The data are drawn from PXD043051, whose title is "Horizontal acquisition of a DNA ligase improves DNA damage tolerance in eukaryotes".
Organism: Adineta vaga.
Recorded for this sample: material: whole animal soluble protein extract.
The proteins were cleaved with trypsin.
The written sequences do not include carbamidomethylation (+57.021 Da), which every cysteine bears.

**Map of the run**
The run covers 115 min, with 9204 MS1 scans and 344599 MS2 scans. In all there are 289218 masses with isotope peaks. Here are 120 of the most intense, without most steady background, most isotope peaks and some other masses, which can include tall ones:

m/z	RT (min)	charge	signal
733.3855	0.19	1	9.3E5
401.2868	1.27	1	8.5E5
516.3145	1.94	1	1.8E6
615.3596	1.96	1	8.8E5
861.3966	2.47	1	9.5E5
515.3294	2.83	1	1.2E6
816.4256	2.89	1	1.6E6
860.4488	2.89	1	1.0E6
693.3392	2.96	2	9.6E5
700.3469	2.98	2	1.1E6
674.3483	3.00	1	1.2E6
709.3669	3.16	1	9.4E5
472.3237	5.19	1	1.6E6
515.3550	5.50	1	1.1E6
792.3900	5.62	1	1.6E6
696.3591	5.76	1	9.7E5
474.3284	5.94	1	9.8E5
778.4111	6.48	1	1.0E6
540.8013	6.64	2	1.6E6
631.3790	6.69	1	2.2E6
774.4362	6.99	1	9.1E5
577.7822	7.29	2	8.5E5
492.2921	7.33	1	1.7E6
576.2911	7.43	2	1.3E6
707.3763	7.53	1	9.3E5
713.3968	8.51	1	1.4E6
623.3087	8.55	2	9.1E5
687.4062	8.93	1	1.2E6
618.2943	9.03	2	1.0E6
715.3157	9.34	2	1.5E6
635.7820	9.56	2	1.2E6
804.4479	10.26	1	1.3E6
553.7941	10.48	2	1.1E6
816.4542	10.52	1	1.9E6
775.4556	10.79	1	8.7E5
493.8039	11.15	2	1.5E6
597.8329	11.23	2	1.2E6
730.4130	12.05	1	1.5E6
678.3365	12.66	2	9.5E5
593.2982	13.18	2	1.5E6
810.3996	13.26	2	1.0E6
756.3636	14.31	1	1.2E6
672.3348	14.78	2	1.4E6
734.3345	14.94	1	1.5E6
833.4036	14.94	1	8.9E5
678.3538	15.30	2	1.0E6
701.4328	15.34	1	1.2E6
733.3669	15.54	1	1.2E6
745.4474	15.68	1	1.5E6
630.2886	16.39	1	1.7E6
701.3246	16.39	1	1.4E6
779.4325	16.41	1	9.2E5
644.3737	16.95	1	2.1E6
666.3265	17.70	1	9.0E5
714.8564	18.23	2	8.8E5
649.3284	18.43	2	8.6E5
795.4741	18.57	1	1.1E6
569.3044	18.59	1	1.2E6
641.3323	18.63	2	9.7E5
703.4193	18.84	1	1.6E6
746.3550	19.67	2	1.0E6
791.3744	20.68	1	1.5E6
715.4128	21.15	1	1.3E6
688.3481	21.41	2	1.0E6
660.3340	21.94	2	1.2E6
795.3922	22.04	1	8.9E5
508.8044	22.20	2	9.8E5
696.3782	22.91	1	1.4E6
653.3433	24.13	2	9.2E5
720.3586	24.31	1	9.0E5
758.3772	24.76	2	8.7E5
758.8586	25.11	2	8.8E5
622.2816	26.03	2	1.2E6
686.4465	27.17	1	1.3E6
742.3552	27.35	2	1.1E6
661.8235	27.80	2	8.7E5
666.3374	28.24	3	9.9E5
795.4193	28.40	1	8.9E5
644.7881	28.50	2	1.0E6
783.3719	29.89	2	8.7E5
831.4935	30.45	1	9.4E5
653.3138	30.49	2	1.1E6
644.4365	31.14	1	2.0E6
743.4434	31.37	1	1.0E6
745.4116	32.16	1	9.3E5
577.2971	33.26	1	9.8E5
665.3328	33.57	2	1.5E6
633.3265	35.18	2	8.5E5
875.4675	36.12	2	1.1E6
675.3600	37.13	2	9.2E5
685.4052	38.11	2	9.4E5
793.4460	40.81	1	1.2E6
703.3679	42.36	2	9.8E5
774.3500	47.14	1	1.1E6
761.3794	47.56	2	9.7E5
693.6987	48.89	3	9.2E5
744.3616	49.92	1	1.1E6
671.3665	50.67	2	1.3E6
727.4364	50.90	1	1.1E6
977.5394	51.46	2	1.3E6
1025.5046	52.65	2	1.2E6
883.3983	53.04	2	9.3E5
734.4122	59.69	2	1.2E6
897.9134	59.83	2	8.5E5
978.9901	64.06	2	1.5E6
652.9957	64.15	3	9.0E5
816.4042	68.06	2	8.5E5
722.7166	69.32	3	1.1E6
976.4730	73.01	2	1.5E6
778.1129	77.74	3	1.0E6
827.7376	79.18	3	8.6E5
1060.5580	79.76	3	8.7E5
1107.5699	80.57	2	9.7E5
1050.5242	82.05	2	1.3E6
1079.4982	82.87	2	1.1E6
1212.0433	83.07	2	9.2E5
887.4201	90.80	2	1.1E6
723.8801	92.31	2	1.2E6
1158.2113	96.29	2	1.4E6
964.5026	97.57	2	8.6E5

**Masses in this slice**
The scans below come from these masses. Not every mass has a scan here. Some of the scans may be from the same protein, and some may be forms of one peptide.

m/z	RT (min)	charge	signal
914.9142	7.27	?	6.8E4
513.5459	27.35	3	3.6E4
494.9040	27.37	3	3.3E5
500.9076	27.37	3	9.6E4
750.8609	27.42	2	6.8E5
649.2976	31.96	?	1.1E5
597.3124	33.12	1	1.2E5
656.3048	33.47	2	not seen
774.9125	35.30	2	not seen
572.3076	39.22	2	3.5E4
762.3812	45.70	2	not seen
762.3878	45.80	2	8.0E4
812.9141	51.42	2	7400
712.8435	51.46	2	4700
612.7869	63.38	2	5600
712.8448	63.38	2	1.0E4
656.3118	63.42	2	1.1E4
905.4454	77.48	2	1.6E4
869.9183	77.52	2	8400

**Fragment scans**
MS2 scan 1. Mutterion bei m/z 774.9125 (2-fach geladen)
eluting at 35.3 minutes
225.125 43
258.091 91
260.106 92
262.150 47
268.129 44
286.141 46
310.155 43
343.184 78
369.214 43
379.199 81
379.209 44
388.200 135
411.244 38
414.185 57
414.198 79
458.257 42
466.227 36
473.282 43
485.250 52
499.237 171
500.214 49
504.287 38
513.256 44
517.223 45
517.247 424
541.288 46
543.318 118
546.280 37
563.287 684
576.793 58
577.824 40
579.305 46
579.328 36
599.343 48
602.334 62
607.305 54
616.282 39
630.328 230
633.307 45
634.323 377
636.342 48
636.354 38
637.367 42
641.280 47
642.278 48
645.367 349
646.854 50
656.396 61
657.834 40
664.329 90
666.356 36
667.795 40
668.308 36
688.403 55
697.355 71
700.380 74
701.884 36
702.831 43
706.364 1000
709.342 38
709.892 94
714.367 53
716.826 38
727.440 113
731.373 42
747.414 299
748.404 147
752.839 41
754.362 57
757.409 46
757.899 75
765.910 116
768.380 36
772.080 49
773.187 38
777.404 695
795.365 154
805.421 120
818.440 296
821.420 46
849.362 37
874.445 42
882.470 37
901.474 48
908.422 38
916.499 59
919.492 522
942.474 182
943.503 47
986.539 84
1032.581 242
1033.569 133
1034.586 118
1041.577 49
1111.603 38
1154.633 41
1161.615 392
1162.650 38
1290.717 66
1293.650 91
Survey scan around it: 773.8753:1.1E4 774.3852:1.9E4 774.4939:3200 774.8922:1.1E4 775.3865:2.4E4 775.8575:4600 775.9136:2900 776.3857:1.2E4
Rank 1: MQKEITALAPSTMK
Estimated confidence: 0.99
Ion assignments: 563.287 is y5+, 919.492 is y9+, 517.247 is b4+, 1161.615 is y11+, 634.323 is y6+, 645.367 is y12++, 747.414 is y7+, 818.440 is y8+, 1032.581 is y10+, 630.328 is b5+, 499.237 is b4-H2O+, 388.200 is b3+, 765.910 is precursor-H2O++, 260.106 is b2+, 986.539 is b9+, 379.199 is y3+, 700.380 is y13-H2O++, 602.334 is a5+, 485.250 is b9-NH3++, 500.214 is b4-NH3+, 636.342 is b12++, 901.474 is y9-H2O+, 286.141 is internal-PST, 268.129 is internal-PST-H2O, 369.214 is internal-LAPS, 458.257 is b8++, 731.373 is b6+, 636.354 is y12-H2O++, 466.227 is y4+

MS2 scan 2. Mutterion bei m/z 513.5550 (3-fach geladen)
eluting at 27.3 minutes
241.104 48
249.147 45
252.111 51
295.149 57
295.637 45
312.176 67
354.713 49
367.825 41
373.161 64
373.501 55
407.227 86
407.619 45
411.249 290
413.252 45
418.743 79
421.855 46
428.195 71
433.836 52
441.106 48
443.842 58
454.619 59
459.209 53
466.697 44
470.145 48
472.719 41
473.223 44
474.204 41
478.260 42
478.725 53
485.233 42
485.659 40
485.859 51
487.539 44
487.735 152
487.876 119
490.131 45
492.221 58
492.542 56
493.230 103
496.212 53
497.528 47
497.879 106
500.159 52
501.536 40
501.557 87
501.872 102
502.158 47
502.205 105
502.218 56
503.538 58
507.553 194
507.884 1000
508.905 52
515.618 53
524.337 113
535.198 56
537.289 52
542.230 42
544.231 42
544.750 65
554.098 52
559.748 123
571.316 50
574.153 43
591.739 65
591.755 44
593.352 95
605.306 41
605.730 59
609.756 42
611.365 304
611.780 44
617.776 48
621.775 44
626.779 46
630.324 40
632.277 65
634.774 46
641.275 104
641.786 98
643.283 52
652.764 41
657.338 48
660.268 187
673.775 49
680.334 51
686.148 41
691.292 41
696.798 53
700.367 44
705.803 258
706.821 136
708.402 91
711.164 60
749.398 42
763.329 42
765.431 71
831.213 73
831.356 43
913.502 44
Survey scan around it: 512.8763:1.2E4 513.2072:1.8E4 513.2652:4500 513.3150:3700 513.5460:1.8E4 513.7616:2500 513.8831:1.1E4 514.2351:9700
Rank 1: QEYDEAGPSIVHR, carrying a calcium ion in place of two protons (+37.947 Da) at an undetermined site
Estimated confidence: 0.90
Ion assignments: 507.884 is precursor-NH3+++, 611.365 is y5+, 411.249 is y3+, 705.803 is y12++, 507.553 is precursor-H2O+++, 559.748 is y10++, 524.337 is y4+, 641.275 is y11++, 593.352 is y5-H2O+, 708.402 is y6+, 418.743 is y8++, 765.431 is y7+, 312.176 is y2+, 632.277 is y11-H2O++, 295.149 is y2-NH3+, 373.501 is y10+++, 696.798 is y12-H2O++, 354.713 is y6++, 673.775 is b12-H2O++, 574.153 is b4+, 686.148 is b5-NH3+

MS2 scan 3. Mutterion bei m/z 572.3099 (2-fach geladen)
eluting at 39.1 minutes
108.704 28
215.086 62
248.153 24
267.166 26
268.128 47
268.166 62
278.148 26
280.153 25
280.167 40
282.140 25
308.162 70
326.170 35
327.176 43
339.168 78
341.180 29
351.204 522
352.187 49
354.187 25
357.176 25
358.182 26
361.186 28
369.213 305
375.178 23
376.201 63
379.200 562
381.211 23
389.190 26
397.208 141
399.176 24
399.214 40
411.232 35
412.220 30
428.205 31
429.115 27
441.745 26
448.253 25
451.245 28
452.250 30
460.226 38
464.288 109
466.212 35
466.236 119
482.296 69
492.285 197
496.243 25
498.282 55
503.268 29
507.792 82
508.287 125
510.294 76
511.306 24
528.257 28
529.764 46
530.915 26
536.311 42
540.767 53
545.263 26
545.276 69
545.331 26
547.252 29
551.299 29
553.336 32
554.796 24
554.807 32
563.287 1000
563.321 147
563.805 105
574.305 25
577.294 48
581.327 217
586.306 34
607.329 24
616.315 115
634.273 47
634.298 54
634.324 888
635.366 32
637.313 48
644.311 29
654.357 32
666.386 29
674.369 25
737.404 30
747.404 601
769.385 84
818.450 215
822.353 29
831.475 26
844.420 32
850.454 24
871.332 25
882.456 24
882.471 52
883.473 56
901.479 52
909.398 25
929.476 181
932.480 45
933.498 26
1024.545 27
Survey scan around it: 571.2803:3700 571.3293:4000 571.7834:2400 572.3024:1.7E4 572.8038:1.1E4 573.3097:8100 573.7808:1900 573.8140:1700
Compared with scan 1, the neutral mass is about 405.21 Da lighter. Shared peaks include that scan's y3+, y4+, y5+, y6+, y7+ and y8+. Moved by the same mass: scan 1's b6+ to 326.170 (b3+ here), b9+ to 581.327 (b6+ here).
Rank 1: EIT(-h2o)ALAPSTMK
Estimated confidence: 0.90
Ion assignments: 563.287 is y5+, 634.324 is y6+, 747.404 is y7+, 379.200 is y3+, 369.213 is a4+, 581.327 is b6+, 818.450 is y8+, 492.285 is b5-H2O+, 563.321 is b6-H2O+, 397.208 is b4+, 466.236 is y4+, 616.315 is y6-H2O+, 563.805 is precursor-NH3++, 507.792 is y10++, 510.294 is b5+, 308.162 is b3-H2O+, 482.296 is a5+, 545.276 is y5-H2O+, 268.166 is internal-IT(-h2o)A, 883.473 is y9-H2O+, 901.479 is y9+, 326.170 is b3+, 553.336 is a6+, 361.186 is y3-H2O+, 451.245 is y9++, 278.148 is y2+, 357.176 is internal-APST

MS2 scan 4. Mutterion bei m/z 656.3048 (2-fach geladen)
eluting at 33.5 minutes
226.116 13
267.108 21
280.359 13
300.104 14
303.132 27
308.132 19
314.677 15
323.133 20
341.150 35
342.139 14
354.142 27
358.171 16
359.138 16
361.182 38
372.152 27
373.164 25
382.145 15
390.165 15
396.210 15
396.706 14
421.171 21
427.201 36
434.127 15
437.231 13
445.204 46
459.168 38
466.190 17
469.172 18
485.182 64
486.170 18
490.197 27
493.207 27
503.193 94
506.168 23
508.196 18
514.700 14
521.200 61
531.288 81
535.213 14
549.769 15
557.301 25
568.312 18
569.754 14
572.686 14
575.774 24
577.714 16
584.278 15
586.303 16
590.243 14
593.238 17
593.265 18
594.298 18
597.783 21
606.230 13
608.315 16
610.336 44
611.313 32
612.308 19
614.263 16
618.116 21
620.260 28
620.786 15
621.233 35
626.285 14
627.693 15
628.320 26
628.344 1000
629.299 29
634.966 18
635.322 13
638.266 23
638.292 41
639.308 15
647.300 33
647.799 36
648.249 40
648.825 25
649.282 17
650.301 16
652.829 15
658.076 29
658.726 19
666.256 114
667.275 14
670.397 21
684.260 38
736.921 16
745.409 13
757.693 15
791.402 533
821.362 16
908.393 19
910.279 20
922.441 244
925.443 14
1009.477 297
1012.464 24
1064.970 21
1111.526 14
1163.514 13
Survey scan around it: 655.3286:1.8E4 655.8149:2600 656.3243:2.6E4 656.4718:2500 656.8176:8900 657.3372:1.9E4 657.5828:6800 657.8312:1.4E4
Rank 1: SGGTSMYPGIADR
Estimated confidence: 0.99
Ion assignments: 628.344 is y6+, 791.402 is y7+, 1009.477 is y9+, 922.441 is y8+, 666.256 is b7-H2O+, 503.193 is b6-H2O+, 531.288 is y5+, 521.200 is b6+, 610.336 is y6-H2O+, 684.260 is b7+, 361.182 is y3+, 647.799 is precursor-NH3++, 647.300 is precursor-H2O++, 611.313 is y6-NH3+, 303.132 is b4+, 372.152 is b5-H2O+, 493.207 is a6+, 575.774 is y11-NH3++, 390.165 is b5+, 314.677 is y6++, 396.210 is y7++, 382.145 is internal-SMY, 584.278 is y11++

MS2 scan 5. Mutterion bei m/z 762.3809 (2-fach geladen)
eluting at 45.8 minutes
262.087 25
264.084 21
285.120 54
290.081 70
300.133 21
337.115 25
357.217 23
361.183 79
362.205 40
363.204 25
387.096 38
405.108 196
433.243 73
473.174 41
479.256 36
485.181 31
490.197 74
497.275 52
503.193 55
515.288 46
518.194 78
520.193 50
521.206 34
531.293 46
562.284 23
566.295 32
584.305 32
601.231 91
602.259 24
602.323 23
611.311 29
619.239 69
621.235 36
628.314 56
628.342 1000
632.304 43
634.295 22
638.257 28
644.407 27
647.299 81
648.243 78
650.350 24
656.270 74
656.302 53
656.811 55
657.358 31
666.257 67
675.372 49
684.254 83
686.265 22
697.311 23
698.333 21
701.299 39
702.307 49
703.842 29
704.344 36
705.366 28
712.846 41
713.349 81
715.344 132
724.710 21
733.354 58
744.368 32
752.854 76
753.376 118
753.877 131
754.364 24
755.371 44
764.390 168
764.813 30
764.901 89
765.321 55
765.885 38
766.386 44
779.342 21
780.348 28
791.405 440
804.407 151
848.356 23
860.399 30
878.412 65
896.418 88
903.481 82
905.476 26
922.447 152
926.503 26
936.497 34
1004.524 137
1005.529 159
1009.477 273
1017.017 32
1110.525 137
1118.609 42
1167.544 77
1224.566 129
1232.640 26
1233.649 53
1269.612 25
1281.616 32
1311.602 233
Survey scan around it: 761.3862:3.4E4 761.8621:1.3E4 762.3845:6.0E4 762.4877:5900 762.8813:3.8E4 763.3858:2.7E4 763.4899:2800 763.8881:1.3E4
Relative to scan 4, this peptide measures about 212.15 Da heavier. The peaks in common include scan 4's y3+, y5+, y6+, y7+, y8+ and y9+. Shifted by that mass: scan 4's b4+ to 515.288 (b6+ here), b6+ to 733.354 (b8+ here), b7+ to 896.418 (b9+ here).
Rank 1: VLSGGTSMYPGIADR
Estimated confidence: 0.99
Ion assignments: 628.342 is y6+, 791.405 is y7+, 1009.477 is y9+, 1311.602 is y13+, 922.447 is y8+, 1110.525 is y10+, 715.344 is b8-H2O+, 753.877 is precursor-H2O++ 13C, 1224.566 is y12+, 753.376 is precursor-H2O++, 896.418 is b9+, 647.299 is y13-H2O++, 361.183 is y3+, 1167.544 is y11+, 878.412 is b9-H2O+, 733.354 is b8+, 656.302 is y13++, 497.275 is b6-H2O+, 531.293 is y5+, 515.288 is b6+, 712.846 is y14++, 704.344 is y14-H2O++ 13C, 584.305 is b7-H2O+, 611.311 is y6-NH3+, 703.842 is y14-H2O++, 357.217 is b4+

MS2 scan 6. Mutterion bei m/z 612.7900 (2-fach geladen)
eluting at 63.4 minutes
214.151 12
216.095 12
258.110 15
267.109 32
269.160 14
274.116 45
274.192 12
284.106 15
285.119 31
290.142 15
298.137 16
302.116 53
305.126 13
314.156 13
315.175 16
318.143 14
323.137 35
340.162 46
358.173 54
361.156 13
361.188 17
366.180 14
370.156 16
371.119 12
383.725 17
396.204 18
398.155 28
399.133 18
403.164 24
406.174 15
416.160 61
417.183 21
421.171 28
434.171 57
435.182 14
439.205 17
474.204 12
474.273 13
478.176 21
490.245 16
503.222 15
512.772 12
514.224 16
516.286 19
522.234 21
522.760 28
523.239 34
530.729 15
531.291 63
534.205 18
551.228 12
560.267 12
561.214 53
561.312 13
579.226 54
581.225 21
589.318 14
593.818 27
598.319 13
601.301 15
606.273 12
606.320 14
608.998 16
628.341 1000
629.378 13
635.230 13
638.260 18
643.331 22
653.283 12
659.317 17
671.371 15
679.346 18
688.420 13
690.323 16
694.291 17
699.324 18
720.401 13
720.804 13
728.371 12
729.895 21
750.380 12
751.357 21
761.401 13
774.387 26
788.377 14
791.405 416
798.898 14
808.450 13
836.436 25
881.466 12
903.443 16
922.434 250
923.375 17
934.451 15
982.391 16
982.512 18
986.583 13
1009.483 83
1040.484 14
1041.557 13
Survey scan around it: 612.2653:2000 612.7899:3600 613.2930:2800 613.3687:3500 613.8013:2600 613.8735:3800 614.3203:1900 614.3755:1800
Against scan 4, the neutral mass is about 87.03 Da lighter. Shared peaks include scan 4's y3+, y5+, y6+, y7+, y7++, y8+ and y9+. Shifted by that mass: scan 4's b4+ to 216.095 (b3+ here), b6+ to 434.171 (b5+ here).
Rank 1: GGTSMYPGIADR
Estimated confidence: 0.99
Ion assignments: 628.341 is y6+, 791.405 is y7+, 922.434 is y8+, 1009.483 is y9+, 531.291 is y5+, 416.160 is b5-H2O+, 434.171 is b5+, 579.226 is b6-H2O+, 285.119 is b4-H2O+, 774.387 is y7-NH3+, 396.204 is y7++, 694.291 is b7+, 361.188 is y3+, 290.142 is y2+, 406.174 is a5+, 318.143 is internal-YPG, 474.273 is y4+, 216.095 is b3+

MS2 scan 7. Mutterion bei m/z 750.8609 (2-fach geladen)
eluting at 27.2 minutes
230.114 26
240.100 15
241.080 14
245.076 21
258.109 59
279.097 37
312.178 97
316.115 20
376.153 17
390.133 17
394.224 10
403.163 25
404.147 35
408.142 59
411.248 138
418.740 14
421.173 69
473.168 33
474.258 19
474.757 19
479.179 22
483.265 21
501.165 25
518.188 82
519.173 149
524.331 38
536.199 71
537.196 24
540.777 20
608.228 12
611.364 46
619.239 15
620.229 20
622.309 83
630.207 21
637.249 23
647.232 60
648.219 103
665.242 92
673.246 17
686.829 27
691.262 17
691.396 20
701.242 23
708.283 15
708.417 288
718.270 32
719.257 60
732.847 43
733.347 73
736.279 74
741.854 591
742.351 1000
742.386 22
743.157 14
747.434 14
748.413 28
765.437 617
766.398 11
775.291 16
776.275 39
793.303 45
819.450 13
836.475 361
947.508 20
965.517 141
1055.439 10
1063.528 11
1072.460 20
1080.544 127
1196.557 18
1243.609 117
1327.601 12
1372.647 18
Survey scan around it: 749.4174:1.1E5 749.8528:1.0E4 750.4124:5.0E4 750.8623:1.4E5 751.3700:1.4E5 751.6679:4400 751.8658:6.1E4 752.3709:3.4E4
Relative to scan 2, the neutral mass is about 37.94 Da lighter. Shared peaks include that scan's y2+, y3+, y4+, y5+, y6+, y7+ and y8++. Shifted by that mass, divided by the ion's charge: scan 2's y10++ to 540.777, y11++ to 622.309, y12++ to 686.829.
Rank 1: QEYDEAGPSIVHR
Estimated confidence: 0.99
Ion assignments: 742.351 is precursor-NH3++, 765.437 is y7+, 741.854 is precursor-H2O++, 836.475 is y8+, 708.417 is y6+, 519.173 is b4-NH3+, 965.517 is y9+, 411.248 is y3+, 1080.544 is y10+, 1243.609 is y11+, 648.219 is b5-NH3+, 312.178 is y2+, 665.242 is b5+, 622.309 is y11++, 518.188 is b4-H2O+, 736.279 is b6+, 536.199 is b4+, 421.173 is b3+, 719.257 is b6-NH3+, 647.232 is b5-H2O+, 408.142 is internal-EYD, 258.109 is b2+, 611.364 is y5+, 793.303 is b7+, 776.275 is b7-NH3+, 524.331 is y4+, 279.097 is internal-YD, 404.147 is b3-NH3+, 718.270 is b6-H2O+, 748.413 is y7-NH3+, 686.829 is y12++, 230.114 is a2+, 403.163 is b3-H2O+, 637.249 is a5+, 479.179 is internal-YDEA, 245.076 is internal-DE, 483.265 is y9++, 1072.460 is b10-H2O+, 540.777 is y10++, 947.508 is y9-H2O+, 691.396 is y6-NH3+, 316.115 is internal-DEA, 474.757 is y9-H2O++ 13C, 474.258 is y9-H2O++, 1372.647 is y12+, 390.133 is internal-EYD-H2O, 775.291 is b7-H2O+, 708.283 is a6+, 240.100 is b2-H2O+, 747.434 is y7-H2O+, 418.740 is y8++, 241.080 is b2-NH3+, 819.450 is y8-NH3+, 1063.528 is y10-NH3+, 394.224 is y3-NH3+

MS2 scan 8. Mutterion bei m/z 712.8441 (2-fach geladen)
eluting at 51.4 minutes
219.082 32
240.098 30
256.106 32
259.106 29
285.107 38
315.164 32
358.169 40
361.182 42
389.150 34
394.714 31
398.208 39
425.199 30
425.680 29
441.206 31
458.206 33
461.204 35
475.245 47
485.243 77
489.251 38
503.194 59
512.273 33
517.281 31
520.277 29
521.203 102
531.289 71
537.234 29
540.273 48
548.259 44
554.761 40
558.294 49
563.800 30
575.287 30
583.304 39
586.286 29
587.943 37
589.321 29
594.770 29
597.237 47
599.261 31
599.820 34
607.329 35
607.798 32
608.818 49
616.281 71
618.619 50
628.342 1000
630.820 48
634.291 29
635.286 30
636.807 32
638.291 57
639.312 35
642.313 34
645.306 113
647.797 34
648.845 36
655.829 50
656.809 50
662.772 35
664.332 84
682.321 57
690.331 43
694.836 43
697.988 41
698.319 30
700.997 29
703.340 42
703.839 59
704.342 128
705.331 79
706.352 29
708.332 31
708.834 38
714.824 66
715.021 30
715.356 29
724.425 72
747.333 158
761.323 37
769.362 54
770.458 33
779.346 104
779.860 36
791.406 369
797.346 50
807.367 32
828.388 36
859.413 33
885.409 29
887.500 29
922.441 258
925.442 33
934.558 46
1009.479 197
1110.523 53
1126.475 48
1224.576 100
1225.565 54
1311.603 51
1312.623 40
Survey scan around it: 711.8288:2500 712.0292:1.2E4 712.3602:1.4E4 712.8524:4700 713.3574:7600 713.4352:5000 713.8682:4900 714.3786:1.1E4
Against scan 5, the neutral mass is about 99.07 Da lighter. The peaks in common include scan 5's y5+, y6+, y7+, y8+, y9+, y10+, y12+ and y13+. Moved by the same mass: that scan's b8+ to 634.291 (b7+ here), b9+ to 797.346 (b8+ here).
Rank 1: LSGGTSMYPGIADR
Estimated confidence: 0.99
Ion assignments: 628.342 is y6+, 791.406 is y7+, 922.441 is y8+, 1009.479 is y9+, 704.342 is precursor-NH3++, 779.346 is b8-H2O+, 1224.576 is y12+, 485.243 is b6-H2O+, 616.281 is b7-H2O+, 531.289 is y5+, 703.839 is precursor-H2O++, 1110.523 is y10+, 1311.603 is y13+, 797.346 is b8+, 361.182 is y3+, 398.208 is b5-H2O+, 647.797 is y13-NH3++, 219.082 is internal-SM, 315.164 is b4+, 634.291 is b7+

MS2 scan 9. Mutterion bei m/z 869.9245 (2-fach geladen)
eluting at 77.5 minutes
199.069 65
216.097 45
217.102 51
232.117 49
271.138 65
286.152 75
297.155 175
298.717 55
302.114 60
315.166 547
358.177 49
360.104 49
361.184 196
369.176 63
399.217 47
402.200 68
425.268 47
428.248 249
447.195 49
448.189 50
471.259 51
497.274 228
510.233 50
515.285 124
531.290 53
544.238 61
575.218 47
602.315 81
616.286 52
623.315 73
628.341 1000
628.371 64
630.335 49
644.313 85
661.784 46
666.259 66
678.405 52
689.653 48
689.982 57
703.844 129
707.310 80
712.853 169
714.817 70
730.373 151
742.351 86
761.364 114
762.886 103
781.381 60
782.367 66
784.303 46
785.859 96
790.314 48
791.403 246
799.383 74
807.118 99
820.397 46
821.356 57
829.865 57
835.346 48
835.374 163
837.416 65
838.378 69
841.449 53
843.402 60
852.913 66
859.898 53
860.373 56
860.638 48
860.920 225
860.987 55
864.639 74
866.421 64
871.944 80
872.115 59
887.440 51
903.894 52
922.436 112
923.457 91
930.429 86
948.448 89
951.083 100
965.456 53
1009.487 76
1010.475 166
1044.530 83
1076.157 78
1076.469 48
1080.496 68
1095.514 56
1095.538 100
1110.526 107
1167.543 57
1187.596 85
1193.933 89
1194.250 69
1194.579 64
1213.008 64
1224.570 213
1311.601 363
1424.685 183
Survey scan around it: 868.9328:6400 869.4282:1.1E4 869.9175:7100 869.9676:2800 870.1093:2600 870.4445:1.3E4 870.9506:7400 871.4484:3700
Relative to scan 5, this peptide measures about 215.09 Da heavier. Recurring here: scan 5's y7+, y8+, y9+, y10+, y11+, y12+, y13+ and y14++. Shifted by that mass: that scan's b6+ to 730.373 (b8+ here), b8+ to 948.448 (b10+ here).
Rank 1: NTVLSGGTSMYPGIADR
Estimated confidence: 0.99
Ion assignments: 628.341 is y6+, 315.166 is b3+, 1311.601 is y13+, 428.248 is b4+, 791.403 is y7+, 497.274 is b5-H2O+, 860.920 is precursor-H2O++, 1224.570 is y12+, 361.184 is y3+, 1424.685 is y14+, 297.155 is b3-H2O+, 712.853 is y14++, 730.373 is b8+, 703.844 is y14-H2O++, 515.285 is b5+, 922.436 is y8+, 1110.526 is y10+, 948.448 is b10+, 930.429 is b10-H2O+, 1009.487 is y9+, 199.069 is b2-NH3+, 1167.543 is y11+, 531.290 is y5+, 216.097 is b2+

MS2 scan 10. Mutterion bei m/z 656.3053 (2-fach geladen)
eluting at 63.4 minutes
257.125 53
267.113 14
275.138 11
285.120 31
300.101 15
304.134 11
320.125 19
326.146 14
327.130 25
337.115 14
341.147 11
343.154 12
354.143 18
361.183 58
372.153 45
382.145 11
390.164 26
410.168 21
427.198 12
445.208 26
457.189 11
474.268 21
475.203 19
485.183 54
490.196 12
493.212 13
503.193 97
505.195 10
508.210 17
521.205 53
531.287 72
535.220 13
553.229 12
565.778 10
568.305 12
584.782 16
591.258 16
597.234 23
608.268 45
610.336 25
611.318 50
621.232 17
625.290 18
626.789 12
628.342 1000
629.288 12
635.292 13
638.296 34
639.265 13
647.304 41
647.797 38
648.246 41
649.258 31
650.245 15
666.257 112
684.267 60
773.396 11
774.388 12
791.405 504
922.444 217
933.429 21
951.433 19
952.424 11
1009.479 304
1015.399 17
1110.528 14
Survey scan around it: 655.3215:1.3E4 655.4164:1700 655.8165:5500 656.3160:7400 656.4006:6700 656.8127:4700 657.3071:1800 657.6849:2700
The same precursor as scan 4, but 30 min later. Recurring here: that scan's b6+, b7+, y3+, y5+, y6+, y7+, y8+ and y9+.
Rank 1: SGGTSMYPGIADR
Estimated confidence: 0.99
Ion assignments: 628.342 is y6+, 791.405 is y7+, 1009.479 is y9+, 922.444 is y8+, 666.257 is b7-H2O+, 503.193 is b6-H2O+, 531.287 is y5+, 684.267 is b7+, 361.183 is y3+, 521.205 is b6+, 611.318 is y6-NH3+, 372.153 is b5-H2O+, 647.304 is precursor-H2O++, 647.797 is precursor-NH3++, 285.120 is b4-H2O+, 390.164 is b5+, 610.336 is y6-H2O+, 474.268 is y4+, 951.433 is b10+, 1110.528 is y10+, 493.212 is a6+, 774.388 is y7-NH3+, 382.145 is internal-SMY, 773.396 is y7-H2O+

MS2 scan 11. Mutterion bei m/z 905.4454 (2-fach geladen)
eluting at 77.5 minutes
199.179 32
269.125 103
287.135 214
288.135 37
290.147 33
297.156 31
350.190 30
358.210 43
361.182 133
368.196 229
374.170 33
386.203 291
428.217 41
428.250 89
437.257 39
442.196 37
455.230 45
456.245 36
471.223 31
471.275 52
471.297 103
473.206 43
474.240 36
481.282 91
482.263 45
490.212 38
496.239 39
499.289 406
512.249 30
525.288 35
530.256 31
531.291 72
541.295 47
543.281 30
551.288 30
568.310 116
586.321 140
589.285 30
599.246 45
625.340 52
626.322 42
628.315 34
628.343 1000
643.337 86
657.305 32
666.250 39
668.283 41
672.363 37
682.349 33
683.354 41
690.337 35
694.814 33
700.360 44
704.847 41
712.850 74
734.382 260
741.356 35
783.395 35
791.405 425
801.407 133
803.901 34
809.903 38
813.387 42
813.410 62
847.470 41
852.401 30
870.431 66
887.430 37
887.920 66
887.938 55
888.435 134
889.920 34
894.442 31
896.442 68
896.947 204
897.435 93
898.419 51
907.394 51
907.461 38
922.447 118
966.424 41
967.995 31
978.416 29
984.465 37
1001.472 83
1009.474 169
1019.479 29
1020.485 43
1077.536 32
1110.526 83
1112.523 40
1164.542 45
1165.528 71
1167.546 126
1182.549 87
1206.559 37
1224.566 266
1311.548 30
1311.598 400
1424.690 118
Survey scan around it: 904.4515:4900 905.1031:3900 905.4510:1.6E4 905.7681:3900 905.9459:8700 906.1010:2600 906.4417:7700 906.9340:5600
Compared with scan 9, the neutral mass is about 71.04 Da heavier. The peaks in common include that scan's y8+, y9+, y10+, y11+, y12+, y13+, y14+ and y14++. Moved by the same mass: scan 9's b2+ to 287.135 (b3+ here), b3+ to 386.203 (b4+ here), b4+ to 499.289 (b5+ here), b5+ to 586.321 (b6+ here), b8+ to 801.407 (b9+ here).
Rank 1: ANTVLSGGTSMYPGIADR
Estimated confidence: 0.99
Ion assignments: 628.343 is y6+, 791.405 is y7+, 499.289 is b5+, 1311.598 is y13+, 386.203 is b4+, 1224.566 is y12+, 368.196 is b4-H2O+, 287.135 is b3+, 896.947 is precursor-NH3++, 1009.474 is y9+, 586.321 is b6+, 888.435 is b10+, 361.182 is y3+, 801.407 is b9+, 1167.546 is y11+, 922.447 is y8+, 1424.690 is y14+, 568.310 is b6-H2O+, 269.125 is b3-H2O+, 481.282 is b5-H2O+, 428.250 is internal-NTVL, 1182.549 is b12+, 643.337 is b7+, 1001.472 is b11-H2O+, 1110.526 is y10+, 712.850 is y14++, 531.291 is y5+, 1165.528 is b12-NH3+, 896.442 is precursor-H2O++, 870.431 is b10-H2O+, 625.340 is b7-H2O+, 1164.542 is b12-H2O+, 482.263 is b5-NH3+, 700.360 is b8+, 358.210 is a4+, 626.322 is b7-NH3+, 496.239 is y9-H2O++, 672.363 is a8+, 1206.559 is y12-H2O+, 783.395 is b9-H2O+, 803.901 is y16-H2O++, 682.349 is b8-H2O+, 290.147 is y2+, 1019.479 is b11+

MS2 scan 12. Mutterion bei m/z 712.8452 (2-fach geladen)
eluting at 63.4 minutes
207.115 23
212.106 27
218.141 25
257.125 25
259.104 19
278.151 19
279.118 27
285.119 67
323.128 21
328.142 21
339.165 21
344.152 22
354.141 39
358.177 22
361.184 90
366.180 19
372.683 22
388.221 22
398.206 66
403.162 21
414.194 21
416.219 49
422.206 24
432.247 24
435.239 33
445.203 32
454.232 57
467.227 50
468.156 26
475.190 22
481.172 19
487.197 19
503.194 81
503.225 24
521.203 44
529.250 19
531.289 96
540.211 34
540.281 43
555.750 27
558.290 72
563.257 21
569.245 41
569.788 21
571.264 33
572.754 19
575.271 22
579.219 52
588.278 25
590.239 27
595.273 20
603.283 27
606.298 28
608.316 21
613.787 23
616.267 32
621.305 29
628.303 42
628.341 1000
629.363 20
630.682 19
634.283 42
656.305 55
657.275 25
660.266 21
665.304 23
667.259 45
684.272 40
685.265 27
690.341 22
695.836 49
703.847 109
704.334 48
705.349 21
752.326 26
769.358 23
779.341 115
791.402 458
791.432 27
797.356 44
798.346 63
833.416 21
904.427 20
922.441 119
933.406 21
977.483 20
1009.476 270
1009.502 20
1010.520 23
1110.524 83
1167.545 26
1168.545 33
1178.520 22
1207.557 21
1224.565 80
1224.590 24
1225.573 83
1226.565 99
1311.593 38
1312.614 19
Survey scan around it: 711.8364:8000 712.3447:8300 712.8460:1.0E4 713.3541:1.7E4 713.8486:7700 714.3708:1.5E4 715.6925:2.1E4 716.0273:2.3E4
The same precursor as scan 8, but 12 min later. The peaks in common include that scan's y5+, y6+, y7+, y8+, y9+, y10+, y12+ and y13+.
Rank 1: LSGGTSMYPGIADR
Estimated confidence: 0.99
Ion assignments: 628.341 is y6+, 791.402 is y7+, 1009.476 is y9+, 922.441 is y8+, 779.341 is b8-H2O+, 703.847 is precursor-H2O++, 531.289 is y5+, 361.184 is y3+, 1225.573 is y12+ 13C, 1110.524 is y10+, 1224.565 is y12+, 398.206 is b5-H2O+, 454.232 is internal-PGIAD, 656.305 is y13++, 416.219 is b5+, 704.334 is precursor-NH3++, 797.356 is b8+, 634.283 is b7+, 1311.593 is y13+, 1168.545 is y11+ 13C, 616.267 is b7-H2O+, 1167.545 is y11+, 769.358 is a8+, 388.221 is a5+, 575.271 is y11-H2O++, 344.152 is y3-NH3+, 1207.557 is y12-NH3+, 933.406 is b10-H2O+, 904.427 is y8-H2O+

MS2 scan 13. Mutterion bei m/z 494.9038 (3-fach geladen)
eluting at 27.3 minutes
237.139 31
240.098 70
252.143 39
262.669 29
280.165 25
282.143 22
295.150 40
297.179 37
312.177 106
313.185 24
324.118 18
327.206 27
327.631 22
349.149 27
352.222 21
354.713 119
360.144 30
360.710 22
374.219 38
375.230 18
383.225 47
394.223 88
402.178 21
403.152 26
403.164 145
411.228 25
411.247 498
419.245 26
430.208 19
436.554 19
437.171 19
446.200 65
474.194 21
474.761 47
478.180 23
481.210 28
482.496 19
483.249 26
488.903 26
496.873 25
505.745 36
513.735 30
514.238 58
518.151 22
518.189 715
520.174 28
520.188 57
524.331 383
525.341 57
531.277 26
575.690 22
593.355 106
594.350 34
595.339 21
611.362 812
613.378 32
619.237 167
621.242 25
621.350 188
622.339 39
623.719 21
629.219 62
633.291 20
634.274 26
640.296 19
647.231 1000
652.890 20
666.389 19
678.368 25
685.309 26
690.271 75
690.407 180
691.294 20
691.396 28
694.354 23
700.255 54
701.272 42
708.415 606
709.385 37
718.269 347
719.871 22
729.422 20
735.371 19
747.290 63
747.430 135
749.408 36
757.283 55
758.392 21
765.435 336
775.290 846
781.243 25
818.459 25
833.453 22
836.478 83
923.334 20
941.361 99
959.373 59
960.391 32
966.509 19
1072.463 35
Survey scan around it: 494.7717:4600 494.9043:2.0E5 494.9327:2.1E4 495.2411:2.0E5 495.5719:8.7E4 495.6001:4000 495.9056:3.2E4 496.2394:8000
Rank 1: QEYDE(-h2o)AGPSIVHR
Estimated confidence: 0.40
Close rivals: QEYD(-h2o)EAGPSIVHR (confidence 0.30); QE(-h2o)YDEAGPSIVHR (confidence 0.20)
The site of the modification is ambiguous.
Ion assignments for the first candidate: 647.231 is b5+, 775.290 is b7+, 611.362 is y5+, 518.189 is b4-H2O+, 708.415 is y6+, 411.247 is y3+, 524.331 is y4+, 718.269 is b6+, 765.435 is y7+, 690.407 is y6-H2O+, 619.237 is a5+, 403.164 is b3-H2O+, 747.430 is y7-H2O+, 354.713 is y6++, 593.355 is y5-H2O+, 312.177 is y2+, 941.361 is b9-H2O+, 394.223 is y3-NH3+, 836.478 is y8+, 690.271 is a6+, 240.098 is b2-H2O+, 629.219 is b5-H2O+, 959.373 is b9+, 757.283 is b7-H2O+, 700.255 is b6-H2O+, 383.225 is y7++, 295.150 is y2-NH3+, 374.219 is y7-H2O++, 297.179 is y5-H2O++, 1072.463 is b10+, 262.669 is y4++, 691.396 is y6-NH3+, 488.903 is precursor-H2O+++, 818.459 is y8-H2O+

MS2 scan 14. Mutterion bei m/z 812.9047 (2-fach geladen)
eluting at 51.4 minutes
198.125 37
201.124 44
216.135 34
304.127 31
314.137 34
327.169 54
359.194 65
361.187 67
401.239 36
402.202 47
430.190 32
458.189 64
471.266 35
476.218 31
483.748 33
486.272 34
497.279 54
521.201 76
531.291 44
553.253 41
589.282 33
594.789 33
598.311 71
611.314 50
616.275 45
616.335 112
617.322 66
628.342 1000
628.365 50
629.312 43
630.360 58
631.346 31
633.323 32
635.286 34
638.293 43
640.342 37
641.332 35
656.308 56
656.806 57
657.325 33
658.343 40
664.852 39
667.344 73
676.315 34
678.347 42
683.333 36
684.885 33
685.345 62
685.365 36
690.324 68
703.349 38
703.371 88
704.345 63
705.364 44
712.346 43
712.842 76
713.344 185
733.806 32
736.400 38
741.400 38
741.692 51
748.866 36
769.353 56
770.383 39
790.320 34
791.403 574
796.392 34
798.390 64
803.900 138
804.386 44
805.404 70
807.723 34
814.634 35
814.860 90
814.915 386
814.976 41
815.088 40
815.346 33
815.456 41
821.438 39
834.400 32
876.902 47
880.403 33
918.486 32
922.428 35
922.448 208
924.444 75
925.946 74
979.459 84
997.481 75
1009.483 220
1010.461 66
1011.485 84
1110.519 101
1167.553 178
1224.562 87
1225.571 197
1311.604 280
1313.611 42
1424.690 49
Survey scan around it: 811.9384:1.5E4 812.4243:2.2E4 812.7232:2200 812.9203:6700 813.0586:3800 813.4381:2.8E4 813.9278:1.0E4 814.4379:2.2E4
Relative to scan 5, this peptide measures about 101.05 Da heavier. Shared peaks include scan 5's y8+, y9+, y10+, y11+, y12+, y13+, y13++ and y14++. Moved by the same mass: that scan's b6+ to 616.335 (b7+ here), b8+ to 834.400 (b9+ here), b9+ to 997.481 (b10+ here).
Rank 1: TVLSGGTSMYPGIADR
Estimated confidence: 0.99
Ion assignments: 628.342 is y6+, 791.403 is y7+, 1311.604 is y13+, 1009.483 is y9+, 922.448 is y8+, 1167.553 is y11+, 803.900 is precursor-H2O++, 616.335 is b7+, 1110.519 is y10+, 703.371 is b8+, 1224.562 is y12+, 979.459 is b10-H2O+, 712.842 is y14++, 997.481 is b10+, 598.311 is b7-H2O+, 361.187 is y3+, 704.345 is y14-NH3++, 685.345 is b8-H2O+, 656.806 is y13++ 13C, 656.308 is y13++, 497.279 is b6-H2O+, 611.314 is y6-NH3+, 1424.690 is y14+, 201.124 is b2+, 804.386 is precursor-NH3++, 531.291 is y5+, 401.239 is b4+, 834.400 is b9+

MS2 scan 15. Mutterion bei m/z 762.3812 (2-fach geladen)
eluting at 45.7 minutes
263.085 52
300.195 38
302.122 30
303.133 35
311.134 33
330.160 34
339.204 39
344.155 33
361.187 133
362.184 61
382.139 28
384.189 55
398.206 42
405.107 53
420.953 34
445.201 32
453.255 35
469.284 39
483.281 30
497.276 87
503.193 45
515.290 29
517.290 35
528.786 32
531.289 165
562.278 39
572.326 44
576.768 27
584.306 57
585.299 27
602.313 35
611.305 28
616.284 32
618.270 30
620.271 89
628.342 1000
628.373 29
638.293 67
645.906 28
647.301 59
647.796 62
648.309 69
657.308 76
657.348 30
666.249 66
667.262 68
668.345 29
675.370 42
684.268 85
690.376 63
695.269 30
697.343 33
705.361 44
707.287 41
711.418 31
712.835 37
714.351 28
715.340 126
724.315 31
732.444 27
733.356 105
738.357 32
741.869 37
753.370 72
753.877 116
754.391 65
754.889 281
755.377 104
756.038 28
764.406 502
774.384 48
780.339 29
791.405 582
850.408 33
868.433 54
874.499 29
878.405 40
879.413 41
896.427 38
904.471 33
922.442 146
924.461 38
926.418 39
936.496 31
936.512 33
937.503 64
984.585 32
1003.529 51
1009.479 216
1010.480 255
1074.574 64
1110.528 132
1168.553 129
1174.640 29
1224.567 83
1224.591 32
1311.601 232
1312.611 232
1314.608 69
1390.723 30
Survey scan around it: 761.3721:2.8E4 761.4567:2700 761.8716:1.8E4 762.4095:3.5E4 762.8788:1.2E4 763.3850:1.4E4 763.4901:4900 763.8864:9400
Same precursor as scan 5 and at about the same time. The peaks in common include that scan's y5+, y6+, y7+, y8+, y9+, y10+, y12+ and y13+.
Rank 1: VLSGGTSMYPGIADR
Estimated confidence: 0.99
Ion assignments: 628.342 is y6+, 791.405 is y7+, 1010.480 is y9+ 13C, 1312.611 is y13+ 13C, 1311.601 is y13+, 1009.479 is y9+, 531.289 is y5+, 922.442 is y8+, 361.187 is y3+, 1110.528 is y10+, 715.340 is b8-H2O+, 753.877 is precursor-NH3++, 733.356 is b8+, 497.276 is b6-H2O+, 1224.567 is y12+, 753.370 is precursor-H2O++, 647.796 is y13-NH3++, 647.301 is y13-H2O++, 584.306 is b7-H2O+, 774.384 is y7-NH3+, 705.361 is a8+, 879.413 is b9-H2O+ 13C, 878.405 is b9-H2O+, 339.204 is b4-H2O+, 300.195 is b3+, 896.427 is b9+, 602.313 is b7+, 303.133 is internal-SGGT, 344.155 is y3-NH3+, 515.290 is b6+

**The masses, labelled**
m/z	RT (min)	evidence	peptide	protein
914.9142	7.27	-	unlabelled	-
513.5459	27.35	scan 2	QEYDEAGPSIVHR and a calcium ion in place of two protons (+37.947 Da), position not fixed by the fragments	Actin (A0A814A413)
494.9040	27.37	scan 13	QEYDE(-h2o)AGPSIVHR (site uncertain)	Actin (A0A814A413)
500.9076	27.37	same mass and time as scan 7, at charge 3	QEYDEAGPSIVHR	Actin (A0A814A413)
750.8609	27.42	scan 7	QEYDEAGPSIVHR	Actin (A0A814A413)
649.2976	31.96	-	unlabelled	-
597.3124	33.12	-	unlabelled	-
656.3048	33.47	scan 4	SGGTSMYPGIADR	Actin (A0A814A413)
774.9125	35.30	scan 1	MQKEITALAPSTMK	Actin (A0A814A413)
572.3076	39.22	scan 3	EIT(-h2o)ALAPSTMK	Actin (A0A814A413)
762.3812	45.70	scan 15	VLSGGTSMYPGIADR	Actin (A0A814A413)
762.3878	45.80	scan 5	VLSGGTSMYPGIADR	Actin (A0A814A413)
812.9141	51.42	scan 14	TVLSGGTSMYPGIADR	Actin (A0A814A413)
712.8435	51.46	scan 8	LSGGTSMYPGIADR	Actin (A0A814A413)
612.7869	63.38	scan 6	GGTSMYPGIADR	Actin (A0A814A413)
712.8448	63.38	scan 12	LSGGTSMYPGIADR	Actin (A0A814A413)
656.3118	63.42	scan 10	SGGTSMYPGIADR	Actin (A0A814A413)
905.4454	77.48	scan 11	ANTVLSGGTSMYPGIADR	Actin (A0A814A413)
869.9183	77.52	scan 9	NTVLSGGTSMYPGIADR	Actin (A0A814A413)

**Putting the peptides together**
- Scans 1, 2, 3, 4, 5, 6, 7, 8, 9, 10, 11, 12, 13, 14 and 15: 10 peptides of Actin (EDS130_LOCUS10977, A0A814A413, Adineta ricciae). These scans cover residues 296-327 and 361-373 of its 376 residues.